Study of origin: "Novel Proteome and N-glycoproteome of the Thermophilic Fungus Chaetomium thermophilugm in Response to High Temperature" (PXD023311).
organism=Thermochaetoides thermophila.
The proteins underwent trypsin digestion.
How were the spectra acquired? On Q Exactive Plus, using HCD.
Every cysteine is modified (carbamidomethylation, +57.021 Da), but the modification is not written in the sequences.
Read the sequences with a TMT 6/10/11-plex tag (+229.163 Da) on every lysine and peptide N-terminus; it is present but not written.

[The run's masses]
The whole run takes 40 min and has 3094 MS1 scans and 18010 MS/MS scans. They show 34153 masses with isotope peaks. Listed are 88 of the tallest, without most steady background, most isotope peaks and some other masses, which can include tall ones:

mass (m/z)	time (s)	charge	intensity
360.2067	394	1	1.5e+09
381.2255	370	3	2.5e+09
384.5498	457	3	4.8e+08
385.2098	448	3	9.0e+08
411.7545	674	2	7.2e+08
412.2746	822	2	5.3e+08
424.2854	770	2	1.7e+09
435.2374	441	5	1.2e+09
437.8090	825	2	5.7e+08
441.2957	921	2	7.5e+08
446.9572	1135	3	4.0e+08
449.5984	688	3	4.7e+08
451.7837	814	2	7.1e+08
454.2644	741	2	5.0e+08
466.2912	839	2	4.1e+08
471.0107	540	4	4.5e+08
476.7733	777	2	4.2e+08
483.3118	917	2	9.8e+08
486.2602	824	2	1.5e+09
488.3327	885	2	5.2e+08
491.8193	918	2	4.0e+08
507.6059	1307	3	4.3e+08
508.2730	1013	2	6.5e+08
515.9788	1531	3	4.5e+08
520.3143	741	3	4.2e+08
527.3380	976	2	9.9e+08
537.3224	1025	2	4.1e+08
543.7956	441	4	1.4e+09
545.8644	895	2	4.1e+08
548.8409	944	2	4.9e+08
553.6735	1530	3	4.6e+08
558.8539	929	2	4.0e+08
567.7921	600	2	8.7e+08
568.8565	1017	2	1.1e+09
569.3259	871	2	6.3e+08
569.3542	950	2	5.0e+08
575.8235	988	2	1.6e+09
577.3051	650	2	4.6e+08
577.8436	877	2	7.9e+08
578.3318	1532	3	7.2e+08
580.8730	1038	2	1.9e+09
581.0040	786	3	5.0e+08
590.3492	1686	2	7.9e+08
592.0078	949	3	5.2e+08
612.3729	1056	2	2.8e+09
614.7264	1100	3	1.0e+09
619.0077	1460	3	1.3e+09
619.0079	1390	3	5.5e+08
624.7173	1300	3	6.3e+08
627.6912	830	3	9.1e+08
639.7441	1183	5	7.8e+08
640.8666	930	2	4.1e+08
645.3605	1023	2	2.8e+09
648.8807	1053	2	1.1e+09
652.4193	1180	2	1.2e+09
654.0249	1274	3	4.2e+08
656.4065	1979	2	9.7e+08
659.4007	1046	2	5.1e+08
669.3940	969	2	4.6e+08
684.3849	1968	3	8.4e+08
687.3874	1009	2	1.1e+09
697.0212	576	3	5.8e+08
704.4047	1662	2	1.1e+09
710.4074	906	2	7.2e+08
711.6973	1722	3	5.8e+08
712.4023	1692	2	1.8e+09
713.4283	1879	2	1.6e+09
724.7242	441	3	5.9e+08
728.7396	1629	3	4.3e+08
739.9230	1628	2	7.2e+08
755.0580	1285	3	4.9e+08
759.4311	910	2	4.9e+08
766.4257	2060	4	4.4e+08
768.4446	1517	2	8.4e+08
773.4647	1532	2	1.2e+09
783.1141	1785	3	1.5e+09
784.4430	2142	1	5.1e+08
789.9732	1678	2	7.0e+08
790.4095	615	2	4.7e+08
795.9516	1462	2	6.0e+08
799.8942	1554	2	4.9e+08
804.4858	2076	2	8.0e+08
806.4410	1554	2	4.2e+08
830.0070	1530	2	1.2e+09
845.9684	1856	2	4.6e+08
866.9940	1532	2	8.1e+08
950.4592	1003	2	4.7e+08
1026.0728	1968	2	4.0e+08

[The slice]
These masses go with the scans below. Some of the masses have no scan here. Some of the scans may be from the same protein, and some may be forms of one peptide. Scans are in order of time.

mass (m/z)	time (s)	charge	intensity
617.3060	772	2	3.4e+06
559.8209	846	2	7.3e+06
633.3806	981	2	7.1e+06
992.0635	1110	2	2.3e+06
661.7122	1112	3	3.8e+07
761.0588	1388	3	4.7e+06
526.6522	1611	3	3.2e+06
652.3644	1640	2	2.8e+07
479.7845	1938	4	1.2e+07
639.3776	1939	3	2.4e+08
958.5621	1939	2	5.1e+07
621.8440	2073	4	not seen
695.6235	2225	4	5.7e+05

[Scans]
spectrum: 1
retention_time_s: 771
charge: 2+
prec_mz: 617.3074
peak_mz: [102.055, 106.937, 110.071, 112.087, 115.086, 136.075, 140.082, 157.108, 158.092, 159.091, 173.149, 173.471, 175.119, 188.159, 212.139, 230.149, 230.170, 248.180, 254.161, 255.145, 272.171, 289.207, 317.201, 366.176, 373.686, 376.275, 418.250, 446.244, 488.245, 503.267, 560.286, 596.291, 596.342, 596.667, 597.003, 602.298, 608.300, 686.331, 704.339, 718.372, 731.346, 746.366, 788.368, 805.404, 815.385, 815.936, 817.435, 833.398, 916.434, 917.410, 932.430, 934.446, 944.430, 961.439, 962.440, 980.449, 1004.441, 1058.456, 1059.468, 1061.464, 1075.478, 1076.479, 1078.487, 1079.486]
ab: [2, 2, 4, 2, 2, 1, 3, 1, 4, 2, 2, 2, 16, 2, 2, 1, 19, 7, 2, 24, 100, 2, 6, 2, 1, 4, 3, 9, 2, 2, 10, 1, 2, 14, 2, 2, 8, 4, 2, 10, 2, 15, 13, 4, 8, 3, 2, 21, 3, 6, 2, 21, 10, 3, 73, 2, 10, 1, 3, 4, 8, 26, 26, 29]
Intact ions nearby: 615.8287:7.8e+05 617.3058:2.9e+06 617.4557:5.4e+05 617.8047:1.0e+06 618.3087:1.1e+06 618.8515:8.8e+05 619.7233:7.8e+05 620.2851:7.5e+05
Matches:
  SEGGWSEPR (confidence 0.99)
Protein: Ubiquinone biosynthesis O-methyltransferase, mitochondrial (COQ3, G0S8Y6, Chaetomium thermophilum)
Matched peaks: imm. E 102.055 | imm. R-NH3 112.087 | y1-H2O 157.108 | y1-NH3 158.092 | imm. W 159.091 | y1 175.119 | intact tag 230.170 | y2-H2O 254.161 | y2-NH3 255.145 | y2 272.171 | a1 289.207 | b1 317.201 | y6 2+ 366.176 | a2 418.250 | b2 446.244 | y4 488.245 | b3 503.267 | b4 560.286 | precursor-H2O 2+ 608.300 | a5 718.372 | y6 731.346 | b5 746.366 | y7 788.368 | a6 805.404 | b6-H2O 815.385 | b6 833.398 | y8 917.410 | a7 934.446 | b7-H2O 944.430 | b7 962.440

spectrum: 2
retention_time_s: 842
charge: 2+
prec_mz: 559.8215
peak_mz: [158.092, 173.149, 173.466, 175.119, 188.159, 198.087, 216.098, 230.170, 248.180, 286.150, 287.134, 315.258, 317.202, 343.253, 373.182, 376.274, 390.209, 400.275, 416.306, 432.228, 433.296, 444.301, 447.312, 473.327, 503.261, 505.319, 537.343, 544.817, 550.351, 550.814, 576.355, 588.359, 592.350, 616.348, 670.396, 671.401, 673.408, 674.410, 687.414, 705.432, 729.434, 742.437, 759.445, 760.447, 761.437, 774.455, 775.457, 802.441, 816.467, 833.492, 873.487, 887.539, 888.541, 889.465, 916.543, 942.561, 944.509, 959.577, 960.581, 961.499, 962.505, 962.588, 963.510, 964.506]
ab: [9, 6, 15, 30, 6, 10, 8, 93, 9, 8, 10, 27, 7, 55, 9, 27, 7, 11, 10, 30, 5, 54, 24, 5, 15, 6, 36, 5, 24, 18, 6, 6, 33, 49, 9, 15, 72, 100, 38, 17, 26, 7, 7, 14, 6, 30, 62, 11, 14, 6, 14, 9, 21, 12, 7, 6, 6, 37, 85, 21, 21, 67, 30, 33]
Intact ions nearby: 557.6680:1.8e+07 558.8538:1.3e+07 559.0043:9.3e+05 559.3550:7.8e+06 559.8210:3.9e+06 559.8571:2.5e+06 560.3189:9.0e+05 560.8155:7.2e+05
Matches:
  SDALISGAR (confidence 0.99)
Protein: Uncharacterized protein (CTHT_0011900, G0S106, Chaetomium thermophilum)
Matched peaks: y1-NH3 158.092 | y1 175.119 | SGA-H2O internal 198.087 | SGA internal 216.098 | intact tag 230.170 | y3-NH3 286.150 | b1 317.202 | y4-NH3 373.182 | y4 390.209 | b2 432.228 | b3 503.261 | precursor-H2O 2+ 550.814 | a4 588.359 | b4 616.348 | y7 687.414 | b5 729.434 | y8 802.441 | b6 816.467 | b7 873.487

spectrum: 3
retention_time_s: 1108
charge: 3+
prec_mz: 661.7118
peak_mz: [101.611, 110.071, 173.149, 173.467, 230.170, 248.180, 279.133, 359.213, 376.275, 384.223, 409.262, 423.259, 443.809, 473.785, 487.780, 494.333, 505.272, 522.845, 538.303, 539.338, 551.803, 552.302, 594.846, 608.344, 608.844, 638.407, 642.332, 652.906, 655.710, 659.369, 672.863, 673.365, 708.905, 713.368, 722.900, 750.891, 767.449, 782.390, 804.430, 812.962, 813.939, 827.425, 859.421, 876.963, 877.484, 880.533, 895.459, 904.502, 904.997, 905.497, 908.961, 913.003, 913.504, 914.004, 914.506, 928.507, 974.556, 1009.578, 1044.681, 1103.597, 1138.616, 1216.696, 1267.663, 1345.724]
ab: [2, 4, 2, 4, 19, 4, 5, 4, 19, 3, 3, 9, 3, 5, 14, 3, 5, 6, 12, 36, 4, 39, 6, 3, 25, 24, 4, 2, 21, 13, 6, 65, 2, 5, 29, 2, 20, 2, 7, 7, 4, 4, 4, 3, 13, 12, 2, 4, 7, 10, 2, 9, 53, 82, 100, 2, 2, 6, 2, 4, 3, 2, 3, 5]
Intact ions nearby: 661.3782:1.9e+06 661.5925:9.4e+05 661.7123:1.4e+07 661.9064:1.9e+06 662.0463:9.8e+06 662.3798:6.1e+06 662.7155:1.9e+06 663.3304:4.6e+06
Matches:
  EKEEELEVYK (confidence 0.99)
Protein: Uncharacterized protein (CTHT_0011900, G0S106, Chaetomium thermophilum)
Matched peaks: intact tag 230.170 | b1 359.213 | y1 376.275 | b3 2+ 423.259 | b4 2+ 487.780 | y2 539.338 | b5 2+ 552.302 | b6 2+ 608.844 | y3 638.407 | precursor-H2O 3+ 655.710 | b7 2+ 673.365 | b8 2+ 722.900 | y4 767.449 | b9 2+ 804.430 | y9 2+ 812.962 | y5 880.533 | b4 974.556 | y6 1009.578 | b5 1103.597 | y7 1138.616 | y8 1267.663 | b7 1345.724

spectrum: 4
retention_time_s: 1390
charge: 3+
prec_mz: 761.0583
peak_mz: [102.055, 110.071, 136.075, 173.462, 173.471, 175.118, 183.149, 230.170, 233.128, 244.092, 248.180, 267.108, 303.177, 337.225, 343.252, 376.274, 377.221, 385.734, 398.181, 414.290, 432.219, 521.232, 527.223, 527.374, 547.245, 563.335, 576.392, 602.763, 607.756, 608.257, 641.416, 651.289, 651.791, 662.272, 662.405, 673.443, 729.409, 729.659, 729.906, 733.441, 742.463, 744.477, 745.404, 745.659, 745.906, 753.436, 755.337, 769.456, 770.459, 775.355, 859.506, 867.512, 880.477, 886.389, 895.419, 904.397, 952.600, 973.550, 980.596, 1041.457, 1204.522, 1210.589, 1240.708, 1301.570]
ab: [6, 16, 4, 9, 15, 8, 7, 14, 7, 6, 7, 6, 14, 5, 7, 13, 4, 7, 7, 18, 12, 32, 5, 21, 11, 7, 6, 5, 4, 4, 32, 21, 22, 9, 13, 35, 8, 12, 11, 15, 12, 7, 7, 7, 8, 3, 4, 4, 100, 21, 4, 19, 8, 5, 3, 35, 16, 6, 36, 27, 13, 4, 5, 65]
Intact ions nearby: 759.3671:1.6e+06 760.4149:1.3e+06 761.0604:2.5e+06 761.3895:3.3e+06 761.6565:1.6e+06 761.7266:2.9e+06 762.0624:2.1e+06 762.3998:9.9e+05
Matches:
  IAINEPIPYHELDDEQR (confidence 0.99)
Protein: DNA-directed RNA polymerase subunit beta (CTHT_0045510, G0S9E0, Chaetomium thermophilum)
Matched peaks: imm. E 102.055 | imm. H 110.071 | imm. Y 136.075 | y1 175.118 | intact tag 230.170 | NE internal 244.092 | HE internal 267.108 | y2 303.177 | b1 343.252 | PYH internal 398.181 | b2 414.290 | y3 432.219 | y8 2+ 521.232 | PYHE internal 527.223 | b3 527.374 | y4 547.245 | y9 2+ 602.763 | b4 641.416 | y10 2+ 651.289 | y10 2+ isotope 651.791 | y5 662.272 | a5 742.463 | b5-NH3 753.436 | PYHELD internal 755.337 | b5 770.459 | y6 775.355 | b6 867.512 | y7-H2O 886.389 | y7 904.397 | a7 952.600 | b7 980.596 | y8 1041.457 | y9 1204.522 | b9 1240.708 | y10 1301.570

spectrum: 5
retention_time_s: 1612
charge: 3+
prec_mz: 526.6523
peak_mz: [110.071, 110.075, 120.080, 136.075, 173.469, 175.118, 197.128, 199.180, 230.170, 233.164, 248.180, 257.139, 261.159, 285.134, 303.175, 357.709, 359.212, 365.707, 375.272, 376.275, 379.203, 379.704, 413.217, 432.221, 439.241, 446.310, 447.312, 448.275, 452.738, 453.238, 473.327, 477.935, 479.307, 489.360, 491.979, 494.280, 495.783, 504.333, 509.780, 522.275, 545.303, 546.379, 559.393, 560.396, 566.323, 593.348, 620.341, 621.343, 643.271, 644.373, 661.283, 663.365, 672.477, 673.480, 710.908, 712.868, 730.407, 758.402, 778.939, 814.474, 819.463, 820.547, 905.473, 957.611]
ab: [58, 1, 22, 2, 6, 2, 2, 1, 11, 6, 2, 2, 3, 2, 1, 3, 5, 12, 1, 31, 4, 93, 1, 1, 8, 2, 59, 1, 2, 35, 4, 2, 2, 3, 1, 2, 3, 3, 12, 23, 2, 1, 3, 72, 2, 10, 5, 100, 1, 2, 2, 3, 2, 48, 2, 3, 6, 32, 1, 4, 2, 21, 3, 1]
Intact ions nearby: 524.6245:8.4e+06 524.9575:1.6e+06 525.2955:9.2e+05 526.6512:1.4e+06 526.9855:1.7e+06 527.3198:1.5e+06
Matches:
  EYVHFLLAK (confidence 0.99)
Protein: Uncharacterized protein (CTHT_0011900, G0S106, Chaetomium thermophilum)
Matched peaks: imm. H 110.071 | imm. F 120.080 | imm. Y 136.075 | intact tag 230.170 | FL-CO internal 233.164 | HF-CO internal 257.139 | FL internal 261.159 | HF internal 285.134 | b1 359.212 | y1 376.275 | b4 2+ 379.704 | y2 447.312 | b5 2+ 453.238 | y6 2+ 479.307 | a2 494.280 | b6 2+ 509.780 | b2 522.275 | y3 560.396 | b7 2+ 566.323 | a3 593.348 | b3 621.343 | y4 673.480 | a4 730.407 | b4 758.402 | y5 820.547 | b5 905.473 | y6 957.611

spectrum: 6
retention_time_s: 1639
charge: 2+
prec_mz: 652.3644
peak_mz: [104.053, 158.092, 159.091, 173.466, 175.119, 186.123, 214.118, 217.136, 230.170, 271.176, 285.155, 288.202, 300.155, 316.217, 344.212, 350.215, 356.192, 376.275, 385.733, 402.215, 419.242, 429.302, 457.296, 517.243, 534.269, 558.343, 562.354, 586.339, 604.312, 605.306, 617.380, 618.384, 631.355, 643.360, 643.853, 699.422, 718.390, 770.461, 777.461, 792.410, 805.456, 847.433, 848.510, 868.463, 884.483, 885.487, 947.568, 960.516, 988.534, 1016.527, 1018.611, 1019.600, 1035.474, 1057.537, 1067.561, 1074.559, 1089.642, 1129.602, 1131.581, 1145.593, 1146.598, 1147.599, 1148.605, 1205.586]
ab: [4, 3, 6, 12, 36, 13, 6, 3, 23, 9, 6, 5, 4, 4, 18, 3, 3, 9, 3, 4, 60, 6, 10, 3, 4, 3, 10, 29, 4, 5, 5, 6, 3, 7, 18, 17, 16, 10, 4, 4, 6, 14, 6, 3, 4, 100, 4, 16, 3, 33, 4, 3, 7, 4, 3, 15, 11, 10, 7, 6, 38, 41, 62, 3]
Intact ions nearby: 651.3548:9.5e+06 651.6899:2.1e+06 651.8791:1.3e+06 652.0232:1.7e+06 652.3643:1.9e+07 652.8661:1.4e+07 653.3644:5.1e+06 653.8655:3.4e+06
Matches:
  NLELADMIR (confidence 0.99)
Protein: Uncharacterized protein (CTHT_0011900, G0S106, Chaetomium thermophilum)
Matched peaks: imm. M 104.053 | y1-NH3 158.092 | y1 175.119 | intact tag 230.170 | y2-NH3 271.176 | y2 288.202 | LAD internal 300.155 | a1 316.217 | b1 344.212 | y3-NH3 402.215 | y3 419.242 | a2 429.302 | b2 457.296 | y4-NH3 517.243 | y4 534.269 | a3 558.343 | b3 586.339 | y5 605.306 | precursor-H2O 2+ 643.360 | precursor-NH3 2+ 643.853 | b4 699.422 | y6 718.390 | b5 770.461 | y7 847.433 | b6-NH3 868.463 | b6 885.487 | y8 960.516 | a7 988.534 | b7 1016.527 | b8 1129.602

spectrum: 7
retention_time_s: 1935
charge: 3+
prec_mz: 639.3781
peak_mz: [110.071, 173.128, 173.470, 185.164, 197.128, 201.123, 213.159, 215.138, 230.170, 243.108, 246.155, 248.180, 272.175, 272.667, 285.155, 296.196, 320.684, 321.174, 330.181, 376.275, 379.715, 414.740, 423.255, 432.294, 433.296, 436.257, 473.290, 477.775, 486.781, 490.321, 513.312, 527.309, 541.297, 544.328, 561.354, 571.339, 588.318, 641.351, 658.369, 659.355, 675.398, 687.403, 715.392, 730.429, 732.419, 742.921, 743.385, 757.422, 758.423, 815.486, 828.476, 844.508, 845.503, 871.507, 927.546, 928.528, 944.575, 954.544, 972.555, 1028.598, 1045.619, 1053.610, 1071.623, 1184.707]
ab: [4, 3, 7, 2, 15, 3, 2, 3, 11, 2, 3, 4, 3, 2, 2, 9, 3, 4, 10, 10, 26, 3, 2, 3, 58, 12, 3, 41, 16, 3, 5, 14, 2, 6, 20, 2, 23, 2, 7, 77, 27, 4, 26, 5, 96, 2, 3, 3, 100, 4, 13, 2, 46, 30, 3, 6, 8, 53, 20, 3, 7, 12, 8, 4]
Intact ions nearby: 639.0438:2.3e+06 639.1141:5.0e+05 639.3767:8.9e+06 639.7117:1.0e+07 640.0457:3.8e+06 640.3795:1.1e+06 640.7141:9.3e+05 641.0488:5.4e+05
Matches:
  SGVDAVLTVLGNQGK (confidence 0.99)
Protein: Peroxiredoxin AHP1 (AHP1, G0S1P8, Chaetomium thermophilum)
Matched peaks: TV-CO internal 173.128 | VL-CO internal 185.164 | LT-H2O internal 197.128 | TV internal 201.123 | VL internal 213.159 | LT internal 215.138 | intact tag 230.170 | NQ internal 243.108 | y3-NH3 2+ 272.667 | LGN internal 285.155 | y1 376.275 | y6-NH3 2+ 414.740 | y6 2+ 423.255 | y2 433.296 | b3 473.290 | y3-NH3 544.328 | y3 561.354 | y9-NH3 2+ 571.339 | b4 588.318 | y4-NH3 658.369 | b5 659.355 | y4 675.398 | y5-NH3 715.392 | a6 730.429 | y5 732.419 | b6 758.423 | y6-NH3 828.476 | y6 845.503 | b7 871.507 | y7-NH3 927.546 | y7 944.575 | b8-H2O 954.544 | b8 972.555 | y8-NH3 1028.598 | y8 1045.619 | b9-H2O 1053.610 | b9 1071.623 | b10 1184.707

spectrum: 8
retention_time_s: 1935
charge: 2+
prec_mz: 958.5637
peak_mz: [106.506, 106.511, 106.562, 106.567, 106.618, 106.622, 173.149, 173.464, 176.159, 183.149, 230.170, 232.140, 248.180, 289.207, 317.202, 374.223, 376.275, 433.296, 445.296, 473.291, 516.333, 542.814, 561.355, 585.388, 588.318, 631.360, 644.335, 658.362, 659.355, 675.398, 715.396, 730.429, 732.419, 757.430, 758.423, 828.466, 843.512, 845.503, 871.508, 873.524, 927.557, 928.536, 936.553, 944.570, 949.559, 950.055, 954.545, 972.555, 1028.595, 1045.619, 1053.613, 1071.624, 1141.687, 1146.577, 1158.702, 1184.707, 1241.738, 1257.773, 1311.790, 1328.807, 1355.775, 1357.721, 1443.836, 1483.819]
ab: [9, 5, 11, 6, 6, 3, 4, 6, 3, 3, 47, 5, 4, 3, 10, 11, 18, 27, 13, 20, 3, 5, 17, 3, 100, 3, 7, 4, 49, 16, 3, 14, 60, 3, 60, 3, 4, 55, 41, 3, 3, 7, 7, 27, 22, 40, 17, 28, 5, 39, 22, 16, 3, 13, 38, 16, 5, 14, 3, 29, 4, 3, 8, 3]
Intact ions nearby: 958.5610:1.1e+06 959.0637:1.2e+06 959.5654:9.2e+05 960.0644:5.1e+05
The same neutral mass as scan 7, at another charge and at about the same time. The peaks in common include that scan's y1, y2, y3, y4, y5, y6, y7 and y8.
Matches:
  SGVDAVLTVLGNQGK (confidence 0.99)
Protein: Peroxiredoxin AHP1 (AHP1, G0S1P8, Chaetomium thermophilum)
Matched peaks: intact tag 230.170 | a1 289.207 | b1 317.202 | b2 374.223 | y1 376.275 | y2 433.296 | a3 445.296 | b3 473.291 | y3 561.355 | b4 588.318 | a5 631.360 | b5 659.355 | y4 675.398 | y5-NH3 715.396 | a6 730.429 | y5 732.419 | b6 758.423 | a7 843.512 | y6 845.503 | b7 871.508 | y7 944.570 | precursor-H2O 2+ 949.559 | precursor-NH3 2+ 950.055 | b8-H2O 954.545 | b8 972.555 | y8-NH3 1028.595 | y8 1045.619 | b9-H2O 1053.613 | b9 1071.624 | y9-NH3 1141.687 | y9 1158.702 | b10 1184.707 | b11 1241.738 | y10 1257.773 | y11-NH3 1311.790 | y11 1328.807 | b12 1355.775 | y12 1443.836 | b13 1483.819

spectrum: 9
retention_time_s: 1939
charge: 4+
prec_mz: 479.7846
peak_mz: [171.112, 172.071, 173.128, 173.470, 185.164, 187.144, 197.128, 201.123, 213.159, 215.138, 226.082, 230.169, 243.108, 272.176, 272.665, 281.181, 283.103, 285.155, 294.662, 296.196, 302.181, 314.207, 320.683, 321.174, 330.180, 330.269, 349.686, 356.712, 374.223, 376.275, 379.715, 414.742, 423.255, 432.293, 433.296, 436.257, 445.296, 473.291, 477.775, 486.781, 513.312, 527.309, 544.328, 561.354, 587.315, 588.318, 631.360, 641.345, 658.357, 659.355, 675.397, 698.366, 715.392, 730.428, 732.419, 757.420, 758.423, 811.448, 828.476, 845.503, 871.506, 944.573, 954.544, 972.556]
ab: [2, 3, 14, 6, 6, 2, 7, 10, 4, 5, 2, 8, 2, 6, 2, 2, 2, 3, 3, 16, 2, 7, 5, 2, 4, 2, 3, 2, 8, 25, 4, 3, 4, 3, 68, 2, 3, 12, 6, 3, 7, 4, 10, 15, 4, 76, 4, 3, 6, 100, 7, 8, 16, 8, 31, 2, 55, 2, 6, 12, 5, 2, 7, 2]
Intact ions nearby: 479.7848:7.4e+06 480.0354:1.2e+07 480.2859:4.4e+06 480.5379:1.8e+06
The same neutral mass as scan 7, at another charge and at about the same time. The peaks in common include scan 7's y1, y2, y3, y4, y5, y6, y6 2+ and y7.
Matches:
  SGVDAVLTVLGNQGK (confidence 0.99)
Protein: Peroxiredoxin AHP1 (AHP1, G0S1P8, Chaetomium thermophilum)
Matched peaks: AV internal 171.112 | GN internal 172.071 | TV-CO internal 173.128 | VL-CO internal 185.164 | LT-CO internal 187.144 | LT-H2O internal 197.128 | TV internal 201.123 | VL internal 213.159 | LT internal 215.138 | intact tag 230.169 | NQ internal 243.108 | y3-NH3 2+ 272.665 | y3 2+ 281.181 | LGN internal 285.155 | VLT-H2O internal 296.196 | VLT internal 314.207 | b2 374.223 | y1 376.275 | y6-NH3 2+ 414.742 | y6 2+ 423.255 | y2 433.296 | a3 445.296 | b3 473.291 | y3-NH3 544.328 | y3 561.354 | b4 588.318 | a5 631.360 | b5-H2O 641.345 | b5 659.355 | y4 675.397 | y5-NH3 715.392 | a6 730.428 | y5 732.419 | b6 758.423 | y6-NH3 828.476 | y6 845.503 | b7 871.506 | y7 944.573 | b8-H2O 954.544 | b8 972.556

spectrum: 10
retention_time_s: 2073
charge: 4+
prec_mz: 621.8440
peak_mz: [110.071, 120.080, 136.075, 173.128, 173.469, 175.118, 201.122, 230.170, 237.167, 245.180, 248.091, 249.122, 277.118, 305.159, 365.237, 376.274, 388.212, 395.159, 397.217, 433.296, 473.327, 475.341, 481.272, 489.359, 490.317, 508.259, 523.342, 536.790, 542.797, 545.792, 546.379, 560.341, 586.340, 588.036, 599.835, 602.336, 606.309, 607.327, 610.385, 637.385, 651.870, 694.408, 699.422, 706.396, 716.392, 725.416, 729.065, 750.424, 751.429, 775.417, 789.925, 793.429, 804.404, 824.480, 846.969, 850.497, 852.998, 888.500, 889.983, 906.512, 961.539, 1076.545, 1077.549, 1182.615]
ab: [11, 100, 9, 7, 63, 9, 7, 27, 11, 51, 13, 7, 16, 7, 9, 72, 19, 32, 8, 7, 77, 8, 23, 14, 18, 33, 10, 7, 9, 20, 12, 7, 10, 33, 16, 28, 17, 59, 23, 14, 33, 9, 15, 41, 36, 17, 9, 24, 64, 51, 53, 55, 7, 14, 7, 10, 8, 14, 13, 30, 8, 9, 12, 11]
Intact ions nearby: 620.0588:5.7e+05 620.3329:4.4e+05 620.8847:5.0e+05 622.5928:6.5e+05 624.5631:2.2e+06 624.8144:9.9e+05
Matches:
  YDVVSLFEVLEHVDHPK (confidence 0.99)
Protein: Ubiquinone biosynthesis O-methyltransferase, mitochondrial (COQ3, G0S8Y6, Chaetomium thermophilum)
Matched peaks: imm. H 110.071 | imm. F 120.080 | imm. Y 136.075 | SL-CO internal 173.128 | SL internal 201.122 | intact tag 230.170 | y2 2+ 237.167 | FE-CO internal 249.122 | FE internal 277.118 | a1 365.237 | y1 376.274 | y2 473.327 | y6 2+ 481.272 | b2 508.259 | y7-H2O 2+ 536.790 | y7 2+ 545.792 | y8 2+ 602.336 | b3 607.327 | y3 610.385 | y9 2+ 651.870 | b4 706.396 | y10 2+ 716.392 | y4 725.416 | b5-H2O 775.417 | y11 2+ 789.925 | b5 793.429 | y5 824.480 | b6-H2O 888.500 | y13 2+ 889.983 | b6 906.512 | y6 961.539 | b8 1182.615

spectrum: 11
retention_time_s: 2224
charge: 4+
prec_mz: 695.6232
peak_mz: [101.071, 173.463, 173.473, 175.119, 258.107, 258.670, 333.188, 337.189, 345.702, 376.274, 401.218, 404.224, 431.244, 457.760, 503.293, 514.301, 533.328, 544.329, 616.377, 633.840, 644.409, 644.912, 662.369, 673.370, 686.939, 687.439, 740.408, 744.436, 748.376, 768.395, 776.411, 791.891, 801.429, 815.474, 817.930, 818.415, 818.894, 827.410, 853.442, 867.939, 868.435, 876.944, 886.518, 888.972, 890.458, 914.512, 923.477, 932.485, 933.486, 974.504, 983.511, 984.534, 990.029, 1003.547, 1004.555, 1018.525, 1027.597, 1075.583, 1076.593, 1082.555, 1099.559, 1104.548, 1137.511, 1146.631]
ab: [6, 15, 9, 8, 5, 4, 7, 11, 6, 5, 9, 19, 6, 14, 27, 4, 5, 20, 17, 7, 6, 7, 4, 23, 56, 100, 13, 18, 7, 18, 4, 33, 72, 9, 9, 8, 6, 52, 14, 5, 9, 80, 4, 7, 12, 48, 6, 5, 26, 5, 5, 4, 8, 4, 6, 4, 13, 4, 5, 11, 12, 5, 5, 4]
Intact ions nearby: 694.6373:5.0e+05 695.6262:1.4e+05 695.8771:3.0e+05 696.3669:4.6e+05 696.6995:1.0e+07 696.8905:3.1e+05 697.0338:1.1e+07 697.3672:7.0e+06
Matches:
  NSLEQLIVASNDVAASTAQLVAASR and a sodium ion in place of a proton (+21.982 Da), position not fixed by the fragments (confidence 0.90)
Protein: Uncharacterized protein (CTHT_0011900, G0S106, Chaetomium thermophilum)
Matched peaks: imm. Q 101.071 | y1 175.119 | EQ internal 258.107 | y3 333.188 | y4 404.224 | b2 431.244 | y5 503.293 | b3 544.329 | y6 616.377 | b4 673.370 | y7 744.436 | y15 2+ 748.376 | y16 2+ 791.891 | b5 801.429 | y8 815.474 | y17-NH3 2+ 818.894 | y17 2+ 827.410 | y18-H2O 2+ 867.939 | y18-NH3 2+ 868.435 | y18 2+ 876.944 | a6 886.518 | b6 914.512 | y19 2+ 933.486 | y20 2+ 990.029 | y10 1003.547 | b7 1027.597

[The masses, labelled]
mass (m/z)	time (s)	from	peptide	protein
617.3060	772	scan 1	SEGGWSEPR	COQ3
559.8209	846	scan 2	SDALISGAR	Uncharacterized protein (G0S106)
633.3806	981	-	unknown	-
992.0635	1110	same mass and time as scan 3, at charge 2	EKEEELEVYK	Uncharacterized protein (G0S106)
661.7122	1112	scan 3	EKEEELEVYK	Uncharacterized protein (G0S106)
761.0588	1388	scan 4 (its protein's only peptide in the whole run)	IAINEPIPYHELDDEQR	DNA-directed RNA polymerase subunit beta (G0S9E0) (rests on one peptide)
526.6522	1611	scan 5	EYVHFLLAK	Uncharacterized protein (G0S106)
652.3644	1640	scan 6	NLELADMIR	Uncharacterized protein (G0S106)
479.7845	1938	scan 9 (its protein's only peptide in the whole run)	SGVDAVLTVLGNQGK	AHP1 (rests on one peptide)
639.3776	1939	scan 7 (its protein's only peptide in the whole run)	SGVDAVLTVLGNQGK	AHP1 (rests on one peptide)
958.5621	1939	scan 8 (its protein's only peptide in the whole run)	SGVDAVLTVLGNQGK	AHP1 (rests on one peptide)
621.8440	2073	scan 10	YDVVSLFEVLEHVDHPK	COQ3
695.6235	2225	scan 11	NSLEQLIVASNDVAASTAQLVAASR + a sodium ion in place of a proton (+21.982 Da) (site open)	Uncharacterized protein (G0S106)

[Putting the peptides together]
- Scans 1 and 10: 2 peptides of Ubiquinone biosynthesis O-methyltransferase, mitochondrial (COQ3, G0S8Y6, Chaetomium thermophilum). These scans cover residues 189-205 and 270-278 of its 310 residues.
- Scans 2, 3, 5, 6 and 11: 5 peptides of Uncharacterized protein (CTHT_0011900, G0S106, Chaetomium thermophilum). These scans cover residues 118-126, 496-504, 594-603, 744-752 and 935-959 of its 1050 residues.